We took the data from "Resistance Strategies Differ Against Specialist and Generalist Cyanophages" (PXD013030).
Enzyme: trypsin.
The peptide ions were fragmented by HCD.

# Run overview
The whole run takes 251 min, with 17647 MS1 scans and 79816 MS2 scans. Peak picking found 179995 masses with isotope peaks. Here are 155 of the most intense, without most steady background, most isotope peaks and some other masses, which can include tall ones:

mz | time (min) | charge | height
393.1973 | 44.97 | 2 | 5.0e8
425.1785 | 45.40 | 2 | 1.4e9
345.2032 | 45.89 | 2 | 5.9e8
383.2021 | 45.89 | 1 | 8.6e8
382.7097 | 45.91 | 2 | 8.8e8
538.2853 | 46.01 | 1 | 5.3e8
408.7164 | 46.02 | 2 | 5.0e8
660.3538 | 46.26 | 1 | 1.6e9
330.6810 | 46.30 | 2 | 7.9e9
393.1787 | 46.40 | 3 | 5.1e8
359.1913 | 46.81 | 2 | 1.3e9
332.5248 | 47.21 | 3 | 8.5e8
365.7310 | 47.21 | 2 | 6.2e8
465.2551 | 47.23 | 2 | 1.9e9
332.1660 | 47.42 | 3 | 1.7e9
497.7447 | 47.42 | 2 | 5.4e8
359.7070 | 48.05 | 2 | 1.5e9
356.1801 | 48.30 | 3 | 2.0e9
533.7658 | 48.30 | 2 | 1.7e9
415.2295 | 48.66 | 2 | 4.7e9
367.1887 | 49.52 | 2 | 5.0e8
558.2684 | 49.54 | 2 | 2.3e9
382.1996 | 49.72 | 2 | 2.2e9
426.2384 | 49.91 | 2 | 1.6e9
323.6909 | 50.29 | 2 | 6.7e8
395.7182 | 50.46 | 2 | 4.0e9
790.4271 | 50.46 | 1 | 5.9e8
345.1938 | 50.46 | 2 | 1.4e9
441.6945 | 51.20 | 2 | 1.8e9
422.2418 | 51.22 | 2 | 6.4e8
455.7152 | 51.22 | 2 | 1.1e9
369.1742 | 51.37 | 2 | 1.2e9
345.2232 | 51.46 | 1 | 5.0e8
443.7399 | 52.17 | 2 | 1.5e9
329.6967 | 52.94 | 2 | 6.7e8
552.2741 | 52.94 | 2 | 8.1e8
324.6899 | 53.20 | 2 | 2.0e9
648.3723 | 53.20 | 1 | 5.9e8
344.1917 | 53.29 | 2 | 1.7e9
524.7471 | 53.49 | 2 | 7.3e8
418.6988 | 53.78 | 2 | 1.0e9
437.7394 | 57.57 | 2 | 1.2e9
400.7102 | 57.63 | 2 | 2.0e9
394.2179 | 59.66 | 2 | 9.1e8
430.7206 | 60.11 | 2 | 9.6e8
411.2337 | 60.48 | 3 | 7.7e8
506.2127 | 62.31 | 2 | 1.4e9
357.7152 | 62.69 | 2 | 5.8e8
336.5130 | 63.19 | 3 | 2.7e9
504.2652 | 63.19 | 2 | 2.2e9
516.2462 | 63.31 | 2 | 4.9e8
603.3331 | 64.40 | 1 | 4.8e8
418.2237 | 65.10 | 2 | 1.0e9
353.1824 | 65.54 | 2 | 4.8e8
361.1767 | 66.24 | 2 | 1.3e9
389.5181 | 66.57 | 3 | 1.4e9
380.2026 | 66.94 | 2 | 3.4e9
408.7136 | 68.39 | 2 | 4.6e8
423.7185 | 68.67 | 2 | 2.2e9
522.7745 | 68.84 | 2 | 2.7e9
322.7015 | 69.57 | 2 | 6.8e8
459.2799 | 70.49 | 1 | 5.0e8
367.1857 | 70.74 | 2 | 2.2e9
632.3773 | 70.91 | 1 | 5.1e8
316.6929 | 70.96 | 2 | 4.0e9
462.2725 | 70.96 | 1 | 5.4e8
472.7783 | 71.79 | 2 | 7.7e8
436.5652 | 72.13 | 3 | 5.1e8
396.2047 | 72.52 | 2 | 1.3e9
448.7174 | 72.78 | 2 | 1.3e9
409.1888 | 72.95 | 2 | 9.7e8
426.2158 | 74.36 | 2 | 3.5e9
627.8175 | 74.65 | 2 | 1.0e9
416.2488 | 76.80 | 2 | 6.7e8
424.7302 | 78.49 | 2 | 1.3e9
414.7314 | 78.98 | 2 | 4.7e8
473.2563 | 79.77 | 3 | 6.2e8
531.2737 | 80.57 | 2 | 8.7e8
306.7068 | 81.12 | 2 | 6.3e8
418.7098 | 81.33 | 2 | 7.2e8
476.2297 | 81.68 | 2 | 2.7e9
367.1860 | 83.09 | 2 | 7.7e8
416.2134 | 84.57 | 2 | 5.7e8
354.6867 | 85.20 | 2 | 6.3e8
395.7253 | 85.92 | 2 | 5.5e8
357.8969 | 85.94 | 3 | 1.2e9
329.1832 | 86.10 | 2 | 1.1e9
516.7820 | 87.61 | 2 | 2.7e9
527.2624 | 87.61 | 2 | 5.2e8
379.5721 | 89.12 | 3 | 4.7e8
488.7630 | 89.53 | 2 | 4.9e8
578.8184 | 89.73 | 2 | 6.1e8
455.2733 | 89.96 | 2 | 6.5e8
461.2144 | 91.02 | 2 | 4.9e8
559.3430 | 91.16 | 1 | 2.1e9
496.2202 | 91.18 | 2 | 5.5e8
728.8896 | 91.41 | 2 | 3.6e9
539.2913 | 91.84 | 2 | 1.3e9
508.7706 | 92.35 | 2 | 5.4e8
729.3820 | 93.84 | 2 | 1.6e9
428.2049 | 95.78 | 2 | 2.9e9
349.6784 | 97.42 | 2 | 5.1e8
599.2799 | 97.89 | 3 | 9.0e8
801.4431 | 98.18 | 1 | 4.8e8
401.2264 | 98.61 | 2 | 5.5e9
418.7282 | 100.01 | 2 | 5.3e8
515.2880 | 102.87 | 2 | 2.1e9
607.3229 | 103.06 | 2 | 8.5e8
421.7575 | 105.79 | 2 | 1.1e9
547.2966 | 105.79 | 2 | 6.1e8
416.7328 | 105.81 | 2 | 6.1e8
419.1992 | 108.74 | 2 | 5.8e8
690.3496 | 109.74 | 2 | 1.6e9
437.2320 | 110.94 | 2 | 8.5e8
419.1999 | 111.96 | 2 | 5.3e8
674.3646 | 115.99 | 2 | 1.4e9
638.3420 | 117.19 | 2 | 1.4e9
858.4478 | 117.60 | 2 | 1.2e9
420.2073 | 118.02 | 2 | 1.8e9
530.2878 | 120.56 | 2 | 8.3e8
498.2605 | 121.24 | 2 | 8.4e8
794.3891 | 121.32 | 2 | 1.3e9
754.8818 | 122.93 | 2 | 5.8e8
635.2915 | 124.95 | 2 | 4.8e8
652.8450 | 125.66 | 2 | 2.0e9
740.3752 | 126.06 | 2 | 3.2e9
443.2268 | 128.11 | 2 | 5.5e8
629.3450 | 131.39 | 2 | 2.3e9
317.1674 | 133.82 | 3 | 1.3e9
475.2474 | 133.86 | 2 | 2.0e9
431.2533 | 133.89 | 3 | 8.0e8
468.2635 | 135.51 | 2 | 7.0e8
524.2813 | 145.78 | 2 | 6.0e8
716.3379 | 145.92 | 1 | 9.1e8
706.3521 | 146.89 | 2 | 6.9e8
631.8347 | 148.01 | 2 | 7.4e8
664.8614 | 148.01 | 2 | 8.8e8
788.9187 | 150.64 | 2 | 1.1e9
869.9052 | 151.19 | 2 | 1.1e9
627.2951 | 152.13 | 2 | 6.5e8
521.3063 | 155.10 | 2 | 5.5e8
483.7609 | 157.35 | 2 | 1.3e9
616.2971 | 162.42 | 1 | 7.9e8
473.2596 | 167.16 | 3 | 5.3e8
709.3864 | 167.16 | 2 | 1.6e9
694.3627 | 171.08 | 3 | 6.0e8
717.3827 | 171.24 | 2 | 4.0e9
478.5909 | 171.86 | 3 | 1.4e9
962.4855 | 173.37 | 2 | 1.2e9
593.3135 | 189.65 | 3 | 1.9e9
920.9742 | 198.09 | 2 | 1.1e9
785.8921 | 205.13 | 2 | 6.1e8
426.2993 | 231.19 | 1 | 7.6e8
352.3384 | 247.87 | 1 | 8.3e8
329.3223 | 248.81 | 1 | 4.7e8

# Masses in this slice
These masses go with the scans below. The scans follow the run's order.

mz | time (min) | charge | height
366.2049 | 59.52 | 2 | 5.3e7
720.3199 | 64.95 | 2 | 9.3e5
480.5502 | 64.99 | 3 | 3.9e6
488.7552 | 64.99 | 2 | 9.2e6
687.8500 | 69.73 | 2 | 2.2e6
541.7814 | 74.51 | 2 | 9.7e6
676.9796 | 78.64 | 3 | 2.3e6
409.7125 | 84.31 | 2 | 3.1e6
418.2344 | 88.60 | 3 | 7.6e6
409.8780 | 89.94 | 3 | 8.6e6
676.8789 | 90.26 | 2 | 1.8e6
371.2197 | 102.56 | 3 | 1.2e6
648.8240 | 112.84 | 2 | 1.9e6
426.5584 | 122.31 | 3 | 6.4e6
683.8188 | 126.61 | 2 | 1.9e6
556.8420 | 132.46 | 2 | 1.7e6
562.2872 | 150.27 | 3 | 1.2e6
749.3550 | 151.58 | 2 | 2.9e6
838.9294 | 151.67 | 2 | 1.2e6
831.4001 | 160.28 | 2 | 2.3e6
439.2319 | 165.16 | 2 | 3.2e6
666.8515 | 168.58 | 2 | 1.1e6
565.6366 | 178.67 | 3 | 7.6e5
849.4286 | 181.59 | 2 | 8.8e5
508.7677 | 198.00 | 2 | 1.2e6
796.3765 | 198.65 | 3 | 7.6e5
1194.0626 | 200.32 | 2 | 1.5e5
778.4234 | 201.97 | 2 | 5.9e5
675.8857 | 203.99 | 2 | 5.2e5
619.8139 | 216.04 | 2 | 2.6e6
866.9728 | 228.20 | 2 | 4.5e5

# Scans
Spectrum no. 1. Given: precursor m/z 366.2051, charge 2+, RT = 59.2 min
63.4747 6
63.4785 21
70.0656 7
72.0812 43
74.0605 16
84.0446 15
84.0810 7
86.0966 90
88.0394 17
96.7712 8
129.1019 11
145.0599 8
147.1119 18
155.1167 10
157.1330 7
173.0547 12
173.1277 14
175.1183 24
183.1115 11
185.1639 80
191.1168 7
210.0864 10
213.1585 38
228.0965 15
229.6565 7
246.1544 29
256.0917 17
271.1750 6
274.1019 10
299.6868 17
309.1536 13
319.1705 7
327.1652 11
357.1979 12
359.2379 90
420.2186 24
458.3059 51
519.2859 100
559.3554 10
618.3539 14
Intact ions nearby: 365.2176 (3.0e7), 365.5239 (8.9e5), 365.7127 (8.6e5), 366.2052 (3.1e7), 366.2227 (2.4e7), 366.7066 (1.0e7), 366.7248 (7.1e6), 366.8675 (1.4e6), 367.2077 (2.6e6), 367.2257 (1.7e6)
Identified fragments:
mz,ion
175.12,y1
246.15,y2
359.24,y3
458.31,y4
229.66,y4++
559.36,y5
173.05,b2
274.10,b3
271.18,y5-H2O++
299.69,y6-H2O++
256.09,b3-H2O
88.04,a1
145.06,a2
357.20,precursor-H2O++
185.16,internal VI-CO
213.16,internal VI
72.08,imm(V)
74.06,imm(T)
86.10,imm(L/I)
Putative peptide: DGTVIAR (near certain)

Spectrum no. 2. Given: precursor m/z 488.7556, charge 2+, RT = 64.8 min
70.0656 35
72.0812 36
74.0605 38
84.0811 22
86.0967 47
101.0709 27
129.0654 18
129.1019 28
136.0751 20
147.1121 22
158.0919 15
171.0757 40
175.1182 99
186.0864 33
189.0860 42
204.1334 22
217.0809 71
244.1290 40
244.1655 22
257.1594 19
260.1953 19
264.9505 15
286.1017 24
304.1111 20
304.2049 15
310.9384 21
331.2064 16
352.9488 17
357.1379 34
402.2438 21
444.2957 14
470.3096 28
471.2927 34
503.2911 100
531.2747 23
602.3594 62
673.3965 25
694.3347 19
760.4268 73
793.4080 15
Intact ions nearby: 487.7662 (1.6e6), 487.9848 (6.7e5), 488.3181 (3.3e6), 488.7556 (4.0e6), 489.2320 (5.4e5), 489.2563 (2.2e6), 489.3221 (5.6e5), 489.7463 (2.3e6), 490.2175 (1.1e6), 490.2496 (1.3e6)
Identified fragments:
mz,ion
175.12,y1
331.21,y3
402.24,y4
503.29,y5
602.36,y6
673.40,y7
760.43,y8
217.08,b2
304.11,b3
158.09,y1-NH3
257.16,y2-NH3
286.10,b3-H2O
357.14,b4-H2O
74.06,a1
189.09,a2
101.07,internal AG-CO
129.07,internal AG
72.08,imm(V)
Putative peptide: TDSAVTAGVR (near certain)

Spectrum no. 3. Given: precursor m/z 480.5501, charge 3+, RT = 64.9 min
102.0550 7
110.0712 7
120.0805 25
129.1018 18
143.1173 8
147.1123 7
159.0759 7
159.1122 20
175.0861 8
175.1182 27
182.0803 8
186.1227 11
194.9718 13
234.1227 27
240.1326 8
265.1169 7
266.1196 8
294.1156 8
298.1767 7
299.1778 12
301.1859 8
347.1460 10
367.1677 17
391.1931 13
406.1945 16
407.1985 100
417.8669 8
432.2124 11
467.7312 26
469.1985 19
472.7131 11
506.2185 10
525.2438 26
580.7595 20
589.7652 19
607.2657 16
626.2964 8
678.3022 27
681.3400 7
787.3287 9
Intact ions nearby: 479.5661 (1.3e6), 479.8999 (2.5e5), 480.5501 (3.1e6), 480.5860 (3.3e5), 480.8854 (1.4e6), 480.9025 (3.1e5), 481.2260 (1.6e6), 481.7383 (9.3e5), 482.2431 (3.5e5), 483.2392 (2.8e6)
Identified fragments:
mz,ion
175.12,y1
391.19,y3
506.22,y4
607.27,y5
678.30,y6
432.21,y7++
467.73,y8++
525.24,y9++
589.77,y10++
580.76,y10-H2O++
234.12,a2
102.06,imm(E)
120.08,imm(F)
Putative peptide: NFEDAK[Carbamidomethyl]ATDSER (very likely)

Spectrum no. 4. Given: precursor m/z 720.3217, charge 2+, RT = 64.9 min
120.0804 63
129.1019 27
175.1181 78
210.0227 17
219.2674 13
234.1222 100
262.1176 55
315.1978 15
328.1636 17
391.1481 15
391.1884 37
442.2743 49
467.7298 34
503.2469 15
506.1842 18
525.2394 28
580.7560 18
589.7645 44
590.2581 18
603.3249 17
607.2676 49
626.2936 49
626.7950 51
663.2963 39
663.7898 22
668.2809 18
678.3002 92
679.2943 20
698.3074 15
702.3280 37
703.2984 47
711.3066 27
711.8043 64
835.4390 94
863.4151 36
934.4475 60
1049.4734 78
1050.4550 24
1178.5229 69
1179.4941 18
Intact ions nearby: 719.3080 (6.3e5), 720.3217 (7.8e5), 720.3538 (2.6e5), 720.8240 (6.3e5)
Same neutral mass as scan 3, at another charge and at about the same time. Recurring here: that scan's y1, y3, y5, y6, y8++, y9++ and y10++.
Identified fragments:
mz,ion
175.12,y1
391.19,y3
607.27,y5
678.30,y6
863.42,y7
934.45,y8
467.73,y8++
1049.47,y9
525.24,y9++
1178.52,y10
589.76,y10++
663.30,y11++
262.12,b2
506.18,b4
580.76,y10-H2O++
234.12,a2
711.31,precursor-H2O++
711.80,precursor-NH3++
120.08,imm(F)
Putative peptide: NFEDAK[Carbamidomethyl]ATDSER (very likely)

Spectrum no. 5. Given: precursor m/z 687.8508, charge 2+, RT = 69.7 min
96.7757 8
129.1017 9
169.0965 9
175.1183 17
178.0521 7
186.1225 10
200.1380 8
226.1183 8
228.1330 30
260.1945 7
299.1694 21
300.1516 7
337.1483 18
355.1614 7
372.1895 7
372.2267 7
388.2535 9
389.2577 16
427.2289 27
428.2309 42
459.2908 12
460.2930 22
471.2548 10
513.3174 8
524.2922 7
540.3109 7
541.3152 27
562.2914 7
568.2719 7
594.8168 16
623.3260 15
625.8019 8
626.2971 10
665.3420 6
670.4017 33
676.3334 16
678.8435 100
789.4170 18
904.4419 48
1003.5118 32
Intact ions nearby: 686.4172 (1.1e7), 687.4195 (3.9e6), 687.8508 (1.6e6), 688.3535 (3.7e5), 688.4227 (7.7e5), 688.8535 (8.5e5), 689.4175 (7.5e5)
Identified fragments:
mz,ion
175.12,y1
562.29,y5
676.33,y6
789.42,y7
904.44,y8
1003.51,y9
594.82,y10++
623.33,y11++
372.19,b3
471.25,b4
355.16,b3-NH3
568.27,b5-H2O
678.84,precursor-H2O++
200.14,internal LN-CO
228.13,internal LN
Putative peptide: EGK[Carbamidomethyl]VDLNNSSVR (toss-up) / [Carbamidomethyl]-EGKVDLNNSSVR (long shot)

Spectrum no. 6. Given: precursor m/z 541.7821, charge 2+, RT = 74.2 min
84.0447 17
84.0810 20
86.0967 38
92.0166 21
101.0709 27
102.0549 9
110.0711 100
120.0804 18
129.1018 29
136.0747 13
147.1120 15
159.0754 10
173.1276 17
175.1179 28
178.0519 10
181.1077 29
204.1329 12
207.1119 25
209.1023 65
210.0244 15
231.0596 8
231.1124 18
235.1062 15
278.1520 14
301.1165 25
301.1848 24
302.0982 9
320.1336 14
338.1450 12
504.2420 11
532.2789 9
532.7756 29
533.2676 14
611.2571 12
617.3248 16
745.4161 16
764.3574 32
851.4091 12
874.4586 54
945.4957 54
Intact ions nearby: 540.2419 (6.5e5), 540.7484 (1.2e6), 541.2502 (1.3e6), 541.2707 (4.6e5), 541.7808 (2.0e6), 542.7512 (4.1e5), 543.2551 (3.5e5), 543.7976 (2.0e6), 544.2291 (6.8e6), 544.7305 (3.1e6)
Identified fragments:
mz,ion
175.12,y1
745.42,y6
874.46,y7
945.50,y8
209.10,b2
338.15,b3
320.13,b3-H2O
181.11,a2
532.78,precursor-H2O++
533.27,precursor-NH3++
84.04,imm(E-H2O)
86.10,imm(L/I)
101.07,imm(Q)
102.05,imm(E)
110.07,imm(H)
Putative peptide: HAELEQISR (near certain)

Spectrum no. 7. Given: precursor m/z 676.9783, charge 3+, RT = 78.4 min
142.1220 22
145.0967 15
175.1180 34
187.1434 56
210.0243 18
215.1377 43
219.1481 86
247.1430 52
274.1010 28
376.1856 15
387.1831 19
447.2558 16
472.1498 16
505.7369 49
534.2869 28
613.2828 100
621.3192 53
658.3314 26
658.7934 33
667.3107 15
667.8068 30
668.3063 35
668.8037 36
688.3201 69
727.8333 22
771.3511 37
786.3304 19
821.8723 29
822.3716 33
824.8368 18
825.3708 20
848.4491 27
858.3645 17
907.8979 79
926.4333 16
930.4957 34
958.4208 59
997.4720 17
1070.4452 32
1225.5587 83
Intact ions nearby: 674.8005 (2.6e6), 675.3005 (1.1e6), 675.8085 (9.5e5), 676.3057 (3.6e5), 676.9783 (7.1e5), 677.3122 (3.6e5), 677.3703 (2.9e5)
Identified fragments:
mz,ion
175.12,y1
688.32,y6
825.37,y7
926.43,y8
997.47,y9
1225.56,y11
613.28,y11++
727.83,y13++
771.35,y14++
821.87,y15++
907.90,y17++
958.42,y18++
215.14,b2
387.18,b4
668.31,y12-H2O++
668.80,y12-NH3++
187.14,a2
274.10,internal TGD
822.37,y15++ iso1
Putative peptide: ITGDTSTQPMATHPGETER (near certain)

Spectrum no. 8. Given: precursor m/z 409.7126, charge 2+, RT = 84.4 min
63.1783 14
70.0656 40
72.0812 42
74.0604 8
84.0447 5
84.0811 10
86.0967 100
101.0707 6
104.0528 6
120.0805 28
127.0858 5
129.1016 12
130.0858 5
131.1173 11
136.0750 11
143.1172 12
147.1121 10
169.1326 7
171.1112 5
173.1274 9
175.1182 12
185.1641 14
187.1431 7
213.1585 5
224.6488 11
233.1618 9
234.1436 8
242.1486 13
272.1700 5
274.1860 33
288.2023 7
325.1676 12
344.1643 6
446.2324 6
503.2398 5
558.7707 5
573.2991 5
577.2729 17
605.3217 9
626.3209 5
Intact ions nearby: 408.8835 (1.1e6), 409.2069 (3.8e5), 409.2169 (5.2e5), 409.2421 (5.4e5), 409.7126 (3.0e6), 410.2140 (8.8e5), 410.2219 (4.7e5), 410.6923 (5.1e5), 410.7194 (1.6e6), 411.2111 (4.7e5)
Identified fragments:
mz,ion
175.12,y1
274.19,y2
446.23,y4
577.27,y5
242.15,b2
344.16,y6-H2O++
72.08,imm(V)
84.04,imm(Q-NH3)
86.10,imm(L/I)
101.07,imm(Q)
104.05,imm(M)
Putative peptide: IQMGDVR (near certain)

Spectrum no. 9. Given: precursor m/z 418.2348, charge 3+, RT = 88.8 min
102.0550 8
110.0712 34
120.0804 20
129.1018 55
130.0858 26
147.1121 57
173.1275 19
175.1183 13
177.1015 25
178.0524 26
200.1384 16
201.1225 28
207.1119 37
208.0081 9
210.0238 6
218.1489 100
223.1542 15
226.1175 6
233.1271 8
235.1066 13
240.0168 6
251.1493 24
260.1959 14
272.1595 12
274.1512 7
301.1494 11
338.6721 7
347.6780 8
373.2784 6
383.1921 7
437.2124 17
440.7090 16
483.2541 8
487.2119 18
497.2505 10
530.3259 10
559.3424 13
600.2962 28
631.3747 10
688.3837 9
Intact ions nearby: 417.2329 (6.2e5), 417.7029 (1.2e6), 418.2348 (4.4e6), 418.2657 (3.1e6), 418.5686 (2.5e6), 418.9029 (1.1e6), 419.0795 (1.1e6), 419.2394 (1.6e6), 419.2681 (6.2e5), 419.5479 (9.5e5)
Identified fragments:
mz,ion
147.11,y1
260.20,y2
373.28,y3
559.34,y5
688.38,y6
251.15,b2
437.21,b4
347.68,b6++
383.19,b7++
440.71,b8++
497.25,b9++
129.10,y1-H2O
130.09,y1-NH3
274.15,b5-H2O++
338.67,b6-H2O++
223.15,a2
102.06,imm(E)
110.07,imm(H)
Putative peptide: HLADKEADILK (near certain)

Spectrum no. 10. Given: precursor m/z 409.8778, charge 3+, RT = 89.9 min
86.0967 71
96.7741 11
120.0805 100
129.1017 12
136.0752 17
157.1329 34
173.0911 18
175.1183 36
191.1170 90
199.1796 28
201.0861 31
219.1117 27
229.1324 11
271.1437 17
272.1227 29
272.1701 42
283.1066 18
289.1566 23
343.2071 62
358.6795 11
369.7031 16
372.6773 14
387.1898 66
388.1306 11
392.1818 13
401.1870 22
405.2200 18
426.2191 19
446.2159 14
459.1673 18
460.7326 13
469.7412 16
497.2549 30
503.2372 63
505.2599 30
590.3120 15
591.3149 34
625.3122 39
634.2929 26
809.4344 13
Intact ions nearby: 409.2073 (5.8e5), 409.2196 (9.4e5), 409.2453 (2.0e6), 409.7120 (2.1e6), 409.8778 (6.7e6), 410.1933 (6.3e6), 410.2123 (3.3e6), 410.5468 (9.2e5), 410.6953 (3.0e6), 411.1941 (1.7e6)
Identified fragments:
mz,ion
175.12,y1
426.22,y4
497.25,y5
625.31,y6
369.70,y7++
809.43,y8
405.22,y8++
469.74,y9++
505.26,y10++
219.11,b2
460.73,y9-H2O++
191.12,a2
173.09,internal AE-CO
201.09,internal AE
272.12,internal AEA
86.10,imm(L/I)
120.08,imm(F)
Putative peptide: AFAEAIQAHGGR (near certain)

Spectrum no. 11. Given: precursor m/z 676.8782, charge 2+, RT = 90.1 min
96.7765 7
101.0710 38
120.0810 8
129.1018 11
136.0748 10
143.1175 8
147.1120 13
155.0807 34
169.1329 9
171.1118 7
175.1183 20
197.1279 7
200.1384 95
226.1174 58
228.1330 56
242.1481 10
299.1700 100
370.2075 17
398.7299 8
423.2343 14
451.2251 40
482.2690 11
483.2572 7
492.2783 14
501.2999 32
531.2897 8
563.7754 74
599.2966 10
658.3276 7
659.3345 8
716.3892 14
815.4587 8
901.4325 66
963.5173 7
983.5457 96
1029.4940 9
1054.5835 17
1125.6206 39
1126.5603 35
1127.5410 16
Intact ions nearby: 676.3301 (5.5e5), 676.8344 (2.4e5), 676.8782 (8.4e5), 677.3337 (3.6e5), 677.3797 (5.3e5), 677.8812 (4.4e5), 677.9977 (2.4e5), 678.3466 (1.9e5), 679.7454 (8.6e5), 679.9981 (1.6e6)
Identified fragments:
mz,ion
147.11,y1
501.30,y5
716.39,y7
815.46,y8
983.55,y10
492.28,y10++
1054.58,y11
1125.62,y12
228.13,b2
299.17,b3
370.21,b4
129.10,y1-H2O
101.07,a1
200.14,a2
143.12,internal VA-CO
169.13,internal PV-CO
171.11,internal VA
197.13,internal PV
226.12,internal QP
242.15,internal VAA
483.26,internal PAVSQ
Putative peptide: [Carbamidomethyl]-AVAAPAVSQPVASK (likely)

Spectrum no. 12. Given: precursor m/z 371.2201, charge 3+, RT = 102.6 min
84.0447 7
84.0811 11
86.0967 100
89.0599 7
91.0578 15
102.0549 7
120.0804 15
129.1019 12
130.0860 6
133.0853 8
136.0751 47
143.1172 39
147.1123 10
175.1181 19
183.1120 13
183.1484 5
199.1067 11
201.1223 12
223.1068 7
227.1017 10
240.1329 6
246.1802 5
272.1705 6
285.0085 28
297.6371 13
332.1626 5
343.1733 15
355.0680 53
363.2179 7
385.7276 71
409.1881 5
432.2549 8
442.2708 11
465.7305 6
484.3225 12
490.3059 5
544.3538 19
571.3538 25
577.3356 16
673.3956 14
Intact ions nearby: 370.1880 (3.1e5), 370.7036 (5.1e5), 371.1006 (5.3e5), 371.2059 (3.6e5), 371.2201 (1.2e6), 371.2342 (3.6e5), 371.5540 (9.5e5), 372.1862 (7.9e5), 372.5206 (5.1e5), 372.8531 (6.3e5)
Identified fragments:
mz,ion
175.12,y1
544.35,y4
673.40,y5
385.73,y6++
442.27,y7++
102.05,a1
201.12,a2
84.04,imm(E-H2O)
86.10,imm(L/I)
Putative peptide: EVIPEALK[Carbamidomethyl]R (likely)

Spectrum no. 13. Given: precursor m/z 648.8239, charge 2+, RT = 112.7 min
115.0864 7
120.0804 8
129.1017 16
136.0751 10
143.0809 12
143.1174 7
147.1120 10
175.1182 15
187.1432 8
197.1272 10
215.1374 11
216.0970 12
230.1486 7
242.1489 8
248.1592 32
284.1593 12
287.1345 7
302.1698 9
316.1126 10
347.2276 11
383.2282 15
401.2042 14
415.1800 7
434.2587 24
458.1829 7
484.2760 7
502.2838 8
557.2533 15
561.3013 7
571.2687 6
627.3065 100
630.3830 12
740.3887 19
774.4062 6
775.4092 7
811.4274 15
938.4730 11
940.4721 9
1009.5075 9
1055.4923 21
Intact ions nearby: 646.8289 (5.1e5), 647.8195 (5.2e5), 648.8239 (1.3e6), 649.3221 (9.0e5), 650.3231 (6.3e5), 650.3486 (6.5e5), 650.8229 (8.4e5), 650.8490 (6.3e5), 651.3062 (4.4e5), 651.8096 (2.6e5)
Identified fragments:
mz,ion
175.12,y1
627.31,y5
740.39,y6
811.43,y7
940.47,y8
1055.49,y9
143.08,b2
242.15,b3
557.25,b6
287.13,y2-NH3
115.09,a2
316.11,internal DEA
415.18,internal AVDE
Putative peptide: AAVDEAIPEPER (near certain)

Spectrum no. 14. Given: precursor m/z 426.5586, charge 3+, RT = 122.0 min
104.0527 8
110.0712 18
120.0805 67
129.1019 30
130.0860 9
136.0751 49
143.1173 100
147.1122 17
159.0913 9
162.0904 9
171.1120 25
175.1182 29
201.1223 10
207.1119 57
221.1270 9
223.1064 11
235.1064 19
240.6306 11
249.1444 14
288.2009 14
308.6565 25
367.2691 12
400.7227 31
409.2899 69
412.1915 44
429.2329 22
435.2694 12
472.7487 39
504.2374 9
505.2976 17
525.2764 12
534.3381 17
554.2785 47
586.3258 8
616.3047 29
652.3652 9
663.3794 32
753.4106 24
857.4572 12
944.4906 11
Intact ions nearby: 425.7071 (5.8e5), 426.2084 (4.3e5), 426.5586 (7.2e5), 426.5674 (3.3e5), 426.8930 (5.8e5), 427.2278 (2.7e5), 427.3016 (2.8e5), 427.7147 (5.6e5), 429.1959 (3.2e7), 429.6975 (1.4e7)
Identified fragments:
mz,ion
175.12,y1
288.20,y2
435.27,y3
534.34,y4
663.38,y5
400.72,y6++
857.46,y7
429.23,y7++
944.49,y8
472.75,y8++
554.28,y9++
171.11,b2
143.12,a2
110.07,imm(H)
120.08,imm(F)
136.08,imm(Y)
Putative peptide: AVYSGHEVFLR (near certain)

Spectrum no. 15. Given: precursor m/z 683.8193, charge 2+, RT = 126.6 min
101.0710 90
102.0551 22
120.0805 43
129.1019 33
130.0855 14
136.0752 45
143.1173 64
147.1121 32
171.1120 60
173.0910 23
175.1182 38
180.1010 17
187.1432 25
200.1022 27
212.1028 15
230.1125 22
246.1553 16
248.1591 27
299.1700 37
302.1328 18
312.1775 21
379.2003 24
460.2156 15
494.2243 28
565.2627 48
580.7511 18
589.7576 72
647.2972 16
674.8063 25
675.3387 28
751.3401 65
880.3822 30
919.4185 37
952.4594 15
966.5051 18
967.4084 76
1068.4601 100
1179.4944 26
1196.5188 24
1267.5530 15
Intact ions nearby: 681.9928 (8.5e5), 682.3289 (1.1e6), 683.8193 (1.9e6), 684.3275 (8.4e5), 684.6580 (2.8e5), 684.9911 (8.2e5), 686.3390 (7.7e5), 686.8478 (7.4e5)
Identified fragments:
mz,ion
147.11,y1
248.16,y2
379.20,y3
494.22,y4
565.26,y5
751.34,y6
880.38,y7
967.41,y8
1068.46,y9
1196.52,y10
1267.55,y11
171.11,b2
299.17,b3
129.10,y1-H2O
130.09,y1-NH3
1179.49,y10-NH3
589.76,y10-H2O++
143.12,a2
674.81,precursor-H2O++
200.10,internal AQ
212.10,internal QT-H2O
230.11,internal QT
101.07,imm(Q)
102.06,imm(E)
Putative peptide: VAQTSEWADMTK (near certain)

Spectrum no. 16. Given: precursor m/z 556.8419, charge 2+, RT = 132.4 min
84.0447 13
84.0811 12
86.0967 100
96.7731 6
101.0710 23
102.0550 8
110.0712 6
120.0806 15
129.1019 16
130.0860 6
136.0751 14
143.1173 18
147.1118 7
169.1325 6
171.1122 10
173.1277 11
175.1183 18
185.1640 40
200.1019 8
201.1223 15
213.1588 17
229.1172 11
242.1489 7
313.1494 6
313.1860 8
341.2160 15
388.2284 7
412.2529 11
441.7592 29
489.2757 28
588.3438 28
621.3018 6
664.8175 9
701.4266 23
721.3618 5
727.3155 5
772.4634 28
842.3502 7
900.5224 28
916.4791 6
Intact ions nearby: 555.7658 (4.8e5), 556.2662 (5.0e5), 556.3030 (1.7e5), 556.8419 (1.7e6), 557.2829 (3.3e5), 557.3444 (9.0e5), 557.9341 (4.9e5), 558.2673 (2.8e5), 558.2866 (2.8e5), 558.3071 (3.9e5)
Identified fragments:
mz,ion
175.12,y1
388.23,y4
489.28,y5
588.34,y6
701.43,y7
772.46,y8
900.52,y9
213.16,b2
341.22,b3
412.25,b4
441.76,y9-H2O++
185.16,a2
173.13,internal VT-CO
200.10,internal QA
201.12,internal VT
242.15,internal IQ
313.19,internal IQA
84.04,imm(Q-NH3)
86.10,imm(L/I)
101.07,imm(Q)
Putative peptide: VIQALVTAAAR (near certain)

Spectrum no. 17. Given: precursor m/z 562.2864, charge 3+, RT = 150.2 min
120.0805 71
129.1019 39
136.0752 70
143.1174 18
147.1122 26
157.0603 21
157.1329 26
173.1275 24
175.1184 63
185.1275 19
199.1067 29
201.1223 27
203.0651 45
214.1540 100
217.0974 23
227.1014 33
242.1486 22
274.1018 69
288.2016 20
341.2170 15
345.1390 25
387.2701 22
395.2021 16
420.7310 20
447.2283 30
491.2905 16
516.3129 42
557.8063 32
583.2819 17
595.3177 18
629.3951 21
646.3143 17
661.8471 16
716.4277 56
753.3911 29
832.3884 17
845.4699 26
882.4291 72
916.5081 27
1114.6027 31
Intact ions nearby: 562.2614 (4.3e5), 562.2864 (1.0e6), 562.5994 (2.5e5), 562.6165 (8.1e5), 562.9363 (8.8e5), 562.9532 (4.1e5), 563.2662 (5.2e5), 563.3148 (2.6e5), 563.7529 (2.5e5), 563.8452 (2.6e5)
Identified fragments:
mz,ion
175.12,y1
288.20,y2
387.27,y3
516.31,y4
629.40,y5
716.43,y6
845.47,y7
916.51,y8
1114.60,y10
557.81,y10++
203.07,b2
274.10,b3
345.14,b4
661.85,y12-H2O++
Putative peptide: SDAAPEPTAESLEVIR (near certain)

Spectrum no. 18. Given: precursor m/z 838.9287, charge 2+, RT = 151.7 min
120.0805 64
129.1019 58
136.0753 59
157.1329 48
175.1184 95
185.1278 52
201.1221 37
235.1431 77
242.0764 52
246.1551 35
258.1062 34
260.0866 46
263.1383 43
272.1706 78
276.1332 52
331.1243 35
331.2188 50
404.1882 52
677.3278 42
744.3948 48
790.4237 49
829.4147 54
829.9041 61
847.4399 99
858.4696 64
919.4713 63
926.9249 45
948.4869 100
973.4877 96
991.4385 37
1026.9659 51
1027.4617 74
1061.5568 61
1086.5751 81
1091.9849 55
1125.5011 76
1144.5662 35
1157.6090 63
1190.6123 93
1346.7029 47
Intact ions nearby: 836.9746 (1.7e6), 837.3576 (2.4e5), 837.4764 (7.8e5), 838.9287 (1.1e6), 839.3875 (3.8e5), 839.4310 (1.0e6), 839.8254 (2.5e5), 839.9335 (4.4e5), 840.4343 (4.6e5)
Identified fragments:
mz,ion
175.12,y1
246.16,y2
858.47,y8
973.49,y9
1086.58,y10
1157.61,y11
263.14,b2
991.44,b9
235.14,a2
136.08,imm(Y)
Putative peptide: YVEQALDGDEVVIAR (near certain)

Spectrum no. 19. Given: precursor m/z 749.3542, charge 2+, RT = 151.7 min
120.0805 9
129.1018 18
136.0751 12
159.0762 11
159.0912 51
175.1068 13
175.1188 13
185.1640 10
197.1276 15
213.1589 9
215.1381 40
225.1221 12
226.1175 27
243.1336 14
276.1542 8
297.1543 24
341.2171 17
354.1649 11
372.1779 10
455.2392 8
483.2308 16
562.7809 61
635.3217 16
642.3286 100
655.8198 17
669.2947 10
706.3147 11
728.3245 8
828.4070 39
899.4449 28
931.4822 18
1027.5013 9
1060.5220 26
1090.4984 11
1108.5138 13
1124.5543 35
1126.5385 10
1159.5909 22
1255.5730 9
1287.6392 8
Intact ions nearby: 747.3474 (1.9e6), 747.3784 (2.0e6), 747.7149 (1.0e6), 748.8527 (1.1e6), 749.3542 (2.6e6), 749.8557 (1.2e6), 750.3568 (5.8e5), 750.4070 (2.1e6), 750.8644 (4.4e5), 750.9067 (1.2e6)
Identified fragments:
mz,ion
175.11,y2
276.15,y3
1126.54,y10
1255.57,y11
243.13,b2
372.18,b3
1108.51,b9
225.12,b2-H2O
354.16,b3-H2O
1090.50,b9-H2O
215.14,a2
Putative peptide: EIELEDHIENTGV (very likely)
Apparently also in the isolation window: GEWPQAWPAGQGGR (2+), giving y1 175.12, y7 642.33, b6 669.29, y8 828.41, y9 899.44, y10 1027.50, y11 1124.55

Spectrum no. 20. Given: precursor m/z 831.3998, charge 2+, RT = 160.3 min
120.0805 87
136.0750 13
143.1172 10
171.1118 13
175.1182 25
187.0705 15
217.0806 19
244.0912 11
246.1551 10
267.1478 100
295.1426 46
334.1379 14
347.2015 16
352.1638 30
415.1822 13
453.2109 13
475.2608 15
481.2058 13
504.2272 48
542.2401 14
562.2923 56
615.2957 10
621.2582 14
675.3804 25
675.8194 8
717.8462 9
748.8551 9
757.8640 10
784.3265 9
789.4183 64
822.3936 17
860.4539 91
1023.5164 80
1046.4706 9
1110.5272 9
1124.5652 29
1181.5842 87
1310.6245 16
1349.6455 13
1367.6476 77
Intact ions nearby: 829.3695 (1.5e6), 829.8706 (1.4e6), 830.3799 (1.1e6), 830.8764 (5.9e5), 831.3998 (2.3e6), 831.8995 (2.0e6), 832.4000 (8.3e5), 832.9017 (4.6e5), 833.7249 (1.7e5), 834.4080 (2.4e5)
Identified fragments:
mz,ion
175.12,y1
246.16,y2
347.20,y3
475.26,y4
562.29,y5
675.38,y6
789.42,y7
860.45,y8
1023.52,y9
1124.57,y10
1181.58,y11
1310.62,y12
1367.65,y13
757.86,y14++
295.14,b2
352.16,b3
481.21,b4
1349.65,y13-H2O
675.82,y13-NH3++
748.86,y14-H2O++
621.26,b6-H2O
784.33,b7-H2O
267.15,a2
453.21,a4
822.39,precursor-H2O++
187.07,internal GE
244.09,internal GEG
334.14,internal FGE
120.08,imm(F)
136.08,imm(Y)
Putative peptide: FFGEGTYANLSQTAR (near certain)

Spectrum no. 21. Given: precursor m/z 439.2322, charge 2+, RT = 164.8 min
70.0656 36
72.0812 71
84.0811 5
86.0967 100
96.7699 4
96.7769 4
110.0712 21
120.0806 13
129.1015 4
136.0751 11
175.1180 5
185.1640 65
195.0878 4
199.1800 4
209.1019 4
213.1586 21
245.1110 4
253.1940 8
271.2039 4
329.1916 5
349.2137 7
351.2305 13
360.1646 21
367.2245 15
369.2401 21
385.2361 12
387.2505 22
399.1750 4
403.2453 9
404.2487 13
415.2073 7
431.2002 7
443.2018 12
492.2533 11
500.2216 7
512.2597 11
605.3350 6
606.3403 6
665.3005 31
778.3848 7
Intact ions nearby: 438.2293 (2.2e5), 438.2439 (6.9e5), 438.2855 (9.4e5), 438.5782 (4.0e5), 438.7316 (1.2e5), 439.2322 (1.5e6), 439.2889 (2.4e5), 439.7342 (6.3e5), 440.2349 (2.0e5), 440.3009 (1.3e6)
Identified fragments:
mz,ion
360.16,y3
431.20,y4
665.30,y6
778.38,y7
213.16,b2
185.16,a2
195.09,internal HG
209.10,internal AH
443.20,internal SFAH
72.08,imm(V)
86.10,imm(L/I)
110.07,imm(H)
120.08,imm(F)
Putative peptide: VLSFAHGF (very likely)

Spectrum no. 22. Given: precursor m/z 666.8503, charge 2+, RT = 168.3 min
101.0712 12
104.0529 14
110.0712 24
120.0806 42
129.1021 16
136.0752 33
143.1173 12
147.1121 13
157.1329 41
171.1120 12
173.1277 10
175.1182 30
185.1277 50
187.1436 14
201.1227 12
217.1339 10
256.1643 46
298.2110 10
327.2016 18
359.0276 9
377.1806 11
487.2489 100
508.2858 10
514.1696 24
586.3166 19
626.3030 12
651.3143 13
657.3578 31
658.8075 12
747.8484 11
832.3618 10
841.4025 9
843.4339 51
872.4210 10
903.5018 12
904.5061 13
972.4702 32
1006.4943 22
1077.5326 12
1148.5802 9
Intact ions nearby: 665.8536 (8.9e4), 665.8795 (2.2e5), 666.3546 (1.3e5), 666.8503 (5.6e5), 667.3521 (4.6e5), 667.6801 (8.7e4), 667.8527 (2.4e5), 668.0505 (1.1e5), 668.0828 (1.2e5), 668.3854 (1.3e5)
Identified fragments:
mz,ion
147.11,y1
487.25,y5
586.32,y6
657.36,y7
843.43,y8
1006.49,y9
1077.53,y10
185.13,b2
256.16,b3
327.20,b4
129.10,y1-H2O
157.13,a2
143.12,internal AV-CO
171.11,internal AV
136.08,imm(Y)
Putative peptide: ALAAYWAVPGADK (near certain)

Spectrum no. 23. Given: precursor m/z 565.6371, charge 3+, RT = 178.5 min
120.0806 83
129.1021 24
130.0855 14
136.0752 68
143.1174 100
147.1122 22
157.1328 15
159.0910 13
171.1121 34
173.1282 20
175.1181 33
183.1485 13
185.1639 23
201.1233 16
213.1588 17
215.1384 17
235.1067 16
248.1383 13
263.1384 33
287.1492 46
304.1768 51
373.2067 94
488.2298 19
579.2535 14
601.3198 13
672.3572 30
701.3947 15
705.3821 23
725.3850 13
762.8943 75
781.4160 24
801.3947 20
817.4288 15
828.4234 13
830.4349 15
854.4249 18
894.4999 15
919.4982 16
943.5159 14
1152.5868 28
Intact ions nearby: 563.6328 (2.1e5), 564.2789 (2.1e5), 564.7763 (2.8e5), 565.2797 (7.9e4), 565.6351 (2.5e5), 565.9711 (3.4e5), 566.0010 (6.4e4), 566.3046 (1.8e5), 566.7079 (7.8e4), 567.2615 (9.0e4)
Identified fragments:
mz,ion
147.11,y1
373.21,y3
488.23,y4
601.32,y5
672.36,y6
801.39,y7
705.38,y12++
762.89,y13++
171.11,b2
781.42,b7
894.50,b8
129.10,y1-H2O
130.09,y1-NH3
143.12,a2
Putative peptide: GLDERPLLEAIDPEK (near certain)

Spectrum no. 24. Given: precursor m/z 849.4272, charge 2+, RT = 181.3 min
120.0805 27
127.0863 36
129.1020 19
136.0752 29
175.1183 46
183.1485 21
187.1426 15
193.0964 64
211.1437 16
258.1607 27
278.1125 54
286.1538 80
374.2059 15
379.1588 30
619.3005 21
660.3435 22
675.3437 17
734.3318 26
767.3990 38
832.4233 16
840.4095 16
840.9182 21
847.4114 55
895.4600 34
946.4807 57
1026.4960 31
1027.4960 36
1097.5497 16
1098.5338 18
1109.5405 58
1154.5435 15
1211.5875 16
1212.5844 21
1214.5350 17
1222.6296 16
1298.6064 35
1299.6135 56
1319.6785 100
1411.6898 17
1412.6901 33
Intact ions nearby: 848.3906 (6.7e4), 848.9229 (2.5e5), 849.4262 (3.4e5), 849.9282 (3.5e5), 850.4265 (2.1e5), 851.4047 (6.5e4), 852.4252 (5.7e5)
Identified fragments:
mz,ion
175.12,y1
619.30,y5
734.33,y6
847.41,y7
946.48,y8
1109.54,y9
1222.63,y10
1319.68,y11
660.34,y11++
278.11,b2
379.16,b3
193.10,a1
840.41,precursor-H2O++
183.15,internal PL-CO
211.14,internal PL
374.21,internal PLY
136.08,imm(Y)
840.92,precursor-H2O++ iso1
Putative peptide: [Carbamidomethyl]-YGTPLYVLDEDTVR (long shot)

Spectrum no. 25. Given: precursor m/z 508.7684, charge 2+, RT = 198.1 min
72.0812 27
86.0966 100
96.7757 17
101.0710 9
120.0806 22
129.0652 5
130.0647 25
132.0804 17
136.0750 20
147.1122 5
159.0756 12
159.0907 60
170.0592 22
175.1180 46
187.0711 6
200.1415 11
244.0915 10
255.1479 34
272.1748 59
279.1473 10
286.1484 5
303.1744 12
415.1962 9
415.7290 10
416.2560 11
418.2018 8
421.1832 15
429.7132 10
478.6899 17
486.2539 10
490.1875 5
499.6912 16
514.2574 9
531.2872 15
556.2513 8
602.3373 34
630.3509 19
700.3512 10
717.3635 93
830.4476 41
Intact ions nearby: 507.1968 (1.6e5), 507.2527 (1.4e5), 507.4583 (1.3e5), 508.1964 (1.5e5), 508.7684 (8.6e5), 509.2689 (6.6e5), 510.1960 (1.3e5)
Identified fragments:
mz,ion
175.12,y1
303.17,y2
416.26,y3
602.34,y4
717.36,y5
830.45,y6
415.73,y6++
415.20,b3
286.15,y2-NH3
272.17,a2
86.10,imm(L/I)
101.07,imm(Q)
159.09,imm(W)
Putative peptide: WLDWLQR (near certain)

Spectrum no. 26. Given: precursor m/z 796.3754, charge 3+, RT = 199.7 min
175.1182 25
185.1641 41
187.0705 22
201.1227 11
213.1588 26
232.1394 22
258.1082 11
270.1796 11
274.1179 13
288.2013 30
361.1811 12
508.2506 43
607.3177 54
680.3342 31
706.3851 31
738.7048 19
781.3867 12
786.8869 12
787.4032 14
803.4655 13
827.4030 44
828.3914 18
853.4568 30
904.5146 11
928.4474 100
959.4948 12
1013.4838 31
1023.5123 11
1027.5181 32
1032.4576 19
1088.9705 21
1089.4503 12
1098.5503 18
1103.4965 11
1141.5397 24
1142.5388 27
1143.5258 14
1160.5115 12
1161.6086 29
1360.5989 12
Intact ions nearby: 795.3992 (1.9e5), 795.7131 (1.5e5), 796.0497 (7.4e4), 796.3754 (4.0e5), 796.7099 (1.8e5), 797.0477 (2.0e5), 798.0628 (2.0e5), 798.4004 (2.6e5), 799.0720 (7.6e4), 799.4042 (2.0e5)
Identified fragments:
mz,ion
175.12,y1
288.20,y2
680.33,y5
827.40,y6
928.45,y7
1027.52,y8
1098.55,y9
213.16,b2
270.18,b3
1032.46,b11
1103.50,b12
1160.51,b13
1360.60,b15
185.16,a2
187.07,internal EG
201.12,internal VT
258.11,internal AEG
Putative peptide: VLGAAEGFDGDAGEAVTFNYDLR (near certain)

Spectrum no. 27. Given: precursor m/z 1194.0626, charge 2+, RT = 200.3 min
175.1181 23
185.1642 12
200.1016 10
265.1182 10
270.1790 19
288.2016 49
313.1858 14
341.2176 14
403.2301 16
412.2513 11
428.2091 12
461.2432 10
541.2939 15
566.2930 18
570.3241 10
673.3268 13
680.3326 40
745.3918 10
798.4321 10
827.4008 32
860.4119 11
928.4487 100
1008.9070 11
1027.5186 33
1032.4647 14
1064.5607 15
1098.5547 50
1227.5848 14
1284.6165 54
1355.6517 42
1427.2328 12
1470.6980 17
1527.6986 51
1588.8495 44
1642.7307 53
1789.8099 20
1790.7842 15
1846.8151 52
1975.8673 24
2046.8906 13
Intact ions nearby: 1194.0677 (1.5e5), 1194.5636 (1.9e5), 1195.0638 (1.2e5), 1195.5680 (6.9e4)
The same neutral mass as scan 26, in a different charge state. The peaks in common include scan 26's b11, y1, y2, y5, y6, y7, y8 and y9.
Identified fragments:
mz,ion
175.12,y1
288.20,y2
403.23,y3
566.29,y4
680.33,y5
827.40,y6
928.45,y7
1027.52,y8
1098.55,y9
1227.58,y10
1284.62,y11
1355.65,y12
1470.70,y13
1527.70,y14
1642.73,y15
1789.81,y16
1846.82,y17
1975.87,y18
2046.89,y19
270.18,b3
341.22,b4
412.25,b5
541.29,b6
745.39,b8
860.41,b9
1032.46,b11
185.16,a2
200.10,internal GAA
313.19,internal LGAA
Putative peptide: VLGAAEGFDGDAGEAVTFNYDLR (near certain)

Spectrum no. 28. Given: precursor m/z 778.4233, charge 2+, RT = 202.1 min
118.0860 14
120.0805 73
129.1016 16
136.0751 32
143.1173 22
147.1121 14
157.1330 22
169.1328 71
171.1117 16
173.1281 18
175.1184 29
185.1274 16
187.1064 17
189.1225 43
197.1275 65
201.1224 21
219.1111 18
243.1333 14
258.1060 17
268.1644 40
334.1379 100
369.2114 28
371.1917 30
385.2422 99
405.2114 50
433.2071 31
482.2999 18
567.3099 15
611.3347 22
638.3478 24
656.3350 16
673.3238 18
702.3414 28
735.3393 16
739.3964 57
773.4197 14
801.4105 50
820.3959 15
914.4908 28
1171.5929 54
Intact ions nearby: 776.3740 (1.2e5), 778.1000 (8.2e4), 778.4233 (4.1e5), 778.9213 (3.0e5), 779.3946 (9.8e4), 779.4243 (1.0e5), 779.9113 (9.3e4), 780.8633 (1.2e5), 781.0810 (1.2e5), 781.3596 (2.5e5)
Identified fragments:
mz,ion
118.09,y1
189.12,y2
385.24,y4
219.11,b2
334.14,b3
433.21,b4
801.41,b8
914.49,b9
1171.59,b11
171.11,y2-H2O
405.21,a4
773.42,a8
268.16,internal PVA
369.21,internal PTGI
371.19,internal IEQ
611.33,internal PTGIIE
120.08,imm(F)
Putative peptide: FADVPTGIIEQPVAV (near certain)

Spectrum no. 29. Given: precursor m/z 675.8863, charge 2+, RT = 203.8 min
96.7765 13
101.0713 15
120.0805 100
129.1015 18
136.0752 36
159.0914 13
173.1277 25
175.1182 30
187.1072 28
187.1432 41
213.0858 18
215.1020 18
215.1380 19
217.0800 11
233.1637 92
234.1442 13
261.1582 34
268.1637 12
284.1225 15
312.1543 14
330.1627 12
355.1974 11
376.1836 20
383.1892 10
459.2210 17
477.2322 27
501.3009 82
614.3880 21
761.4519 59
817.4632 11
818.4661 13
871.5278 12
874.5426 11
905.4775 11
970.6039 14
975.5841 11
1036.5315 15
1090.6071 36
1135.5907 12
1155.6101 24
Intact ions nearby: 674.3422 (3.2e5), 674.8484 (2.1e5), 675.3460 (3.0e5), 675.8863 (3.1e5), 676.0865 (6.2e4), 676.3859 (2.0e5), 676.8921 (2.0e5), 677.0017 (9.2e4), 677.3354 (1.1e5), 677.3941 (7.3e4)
Identified fragments:
mz,ion
234.14,y2
501.30,y5
614.39,y6
761.45,y7
874.54,y8
975.58,y9
1090.61,y10
261.16,b2
376.18,b3
477.23,b4
129.10,y1-H2O
459.22,b4-H2O
233.16,a2
187.11,internal VS
187.14,internal TL-CO
215.14,internal TL
217.08,internal DT
268.16,internal PAV
312.15,internal IDT-H2O
330.16,internal IDT
355.20,internal PAVS
120.08,imm(F)
Putative peptide: FIDTLFIPAVSK (near certain)

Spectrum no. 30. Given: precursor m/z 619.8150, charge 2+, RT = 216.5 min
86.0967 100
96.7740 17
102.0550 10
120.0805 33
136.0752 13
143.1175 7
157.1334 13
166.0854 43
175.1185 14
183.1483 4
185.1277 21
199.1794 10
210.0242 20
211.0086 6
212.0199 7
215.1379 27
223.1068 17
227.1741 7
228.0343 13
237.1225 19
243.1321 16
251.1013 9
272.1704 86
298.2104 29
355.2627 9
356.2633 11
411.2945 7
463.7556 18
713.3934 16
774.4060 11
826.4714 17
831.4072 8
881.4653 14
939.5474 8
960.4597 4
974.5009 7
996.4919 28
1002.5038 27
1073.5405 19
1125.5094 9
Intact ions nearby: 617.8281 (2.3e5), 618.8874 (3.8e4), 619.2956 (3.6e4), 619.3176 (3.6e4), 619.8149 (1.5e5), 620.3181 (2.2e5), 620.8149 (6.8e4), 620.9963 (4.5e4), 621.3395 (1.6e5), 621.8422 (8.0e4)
Identified fragments:
mz,ion
166.09,y1
237.12,y2
881.47,y7
996.49,y8
243.13,b2
774.41,b6
1002.50,b8
1073.54,b9
215.14,a2
974.50,a8
86.10,imm(L/I)
102.06,imm(E)
120.08,imm(F)
Putative peptide: LEDIRFPMAF (near certain)

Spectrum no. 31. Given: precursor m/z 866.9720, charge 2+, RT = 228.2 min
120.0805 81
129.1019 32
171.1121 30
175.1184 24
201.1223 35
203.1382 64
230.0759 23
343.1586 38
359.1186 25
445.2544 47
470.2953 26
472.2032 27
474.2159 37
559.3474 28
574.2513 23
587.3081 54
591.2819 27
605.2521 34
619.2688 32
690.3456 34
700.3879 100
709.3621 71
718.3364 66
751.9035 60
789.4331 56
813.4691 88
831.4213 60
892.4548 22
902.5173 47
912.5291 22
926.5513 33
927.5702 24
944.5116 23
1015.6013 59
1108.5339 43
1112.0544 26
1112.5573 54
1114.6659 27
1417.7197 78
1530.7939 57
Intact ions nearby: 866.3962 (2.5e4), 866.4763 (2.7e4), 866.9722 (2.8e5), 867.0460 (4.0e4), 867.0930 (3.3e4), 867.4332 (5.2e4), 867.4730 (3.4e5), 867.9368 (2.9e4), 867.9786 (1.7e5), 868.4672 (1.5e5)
Identified fragments:
mz,ion
203.14,y2
559.35,y5
789.43,y7
902.52,y8
1015.60,y9
1114.67,y10
171.11,b2
343.16,b4
472.20,b5
619.27,b6
718.34,b7
831.42,b8
944.51,b9
1417.72,b13
709.36,b13++
1530.79,b14
690.35,a7
230.08,internal GGD
359.12,internal GGDE
470.30,internal KDIL
474.22,internal TEKD
120.08,imm(F)
Putative peptide: LGGDEFVLLTEKDILA (near certain)

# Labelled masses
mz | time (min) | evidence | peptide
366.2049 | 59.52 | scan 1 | DGTVIAR
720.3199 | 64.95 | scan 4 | NFEDAK[Carbamidomethyl]ATDSER
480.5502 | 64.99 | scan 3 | NFEDAK[Carbamidomethyl]ATDSER
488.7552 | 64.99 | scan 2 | TDSAVTAGVR
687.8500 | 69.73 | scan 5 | EGK[Carbamidomethyl]VDLNNSSVR (uncertain)
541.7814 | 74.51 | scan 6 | HAELEQISR
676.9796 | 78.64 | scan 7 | ITGDTSTQPMATHPGETER
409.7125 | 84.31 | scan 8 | IQMGDVR
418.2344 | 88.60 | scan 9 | HLADKEADILK
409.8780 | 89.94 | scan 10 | AFAEAIQAHGGR
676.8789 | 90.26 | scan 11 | [Carbamidomethyl]-AVAAPAVSQPVASK (uncertain)
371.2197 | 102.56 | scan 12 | EVIPEALK[Carbamidomethyl]R (uncertain)
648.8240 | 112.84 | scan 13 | AAVDEAIPEPER
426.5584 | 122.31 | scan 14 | AVYSGHEVFLR
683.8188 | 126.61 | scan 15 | VAQTSEWADMTK
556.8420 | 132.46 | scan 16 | VIQALVTAAAR
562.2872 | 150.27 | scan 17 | SDAAPEPTAESLEVIR
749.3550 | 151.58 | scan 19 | EIELEDHIENTGV
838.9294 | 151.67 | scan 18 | YVEQALDGDEVVIAR
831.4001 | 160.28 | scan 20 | FFGEGTYANLSQTAR
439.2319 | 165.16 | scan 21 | VLSFAHGF
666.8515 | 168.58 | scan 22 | ALAAYWAVPGADK
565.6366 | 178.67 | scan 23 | GLDERPLLEAIDPEK
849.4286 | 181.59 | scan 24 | [Carbamidomethyl]-YGTPLYVLDEDTVR (only a guess)
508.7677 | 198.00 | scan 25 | WLDWLQR
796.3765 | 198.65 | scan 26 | VLGAAEGFDGDAGEAVTFNYDLR
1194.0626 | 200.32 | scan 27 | VLGAAEGFDGDAGEAVTFNYDLR
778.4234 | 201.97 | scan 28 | FADVPTGIIEQPVAV
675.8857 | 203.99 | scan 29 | FIDTLFIPAVSK
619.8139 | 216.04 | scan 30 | LEDIRFPMAF
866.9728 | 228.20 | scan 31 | LGGDEFVLLTEKDILA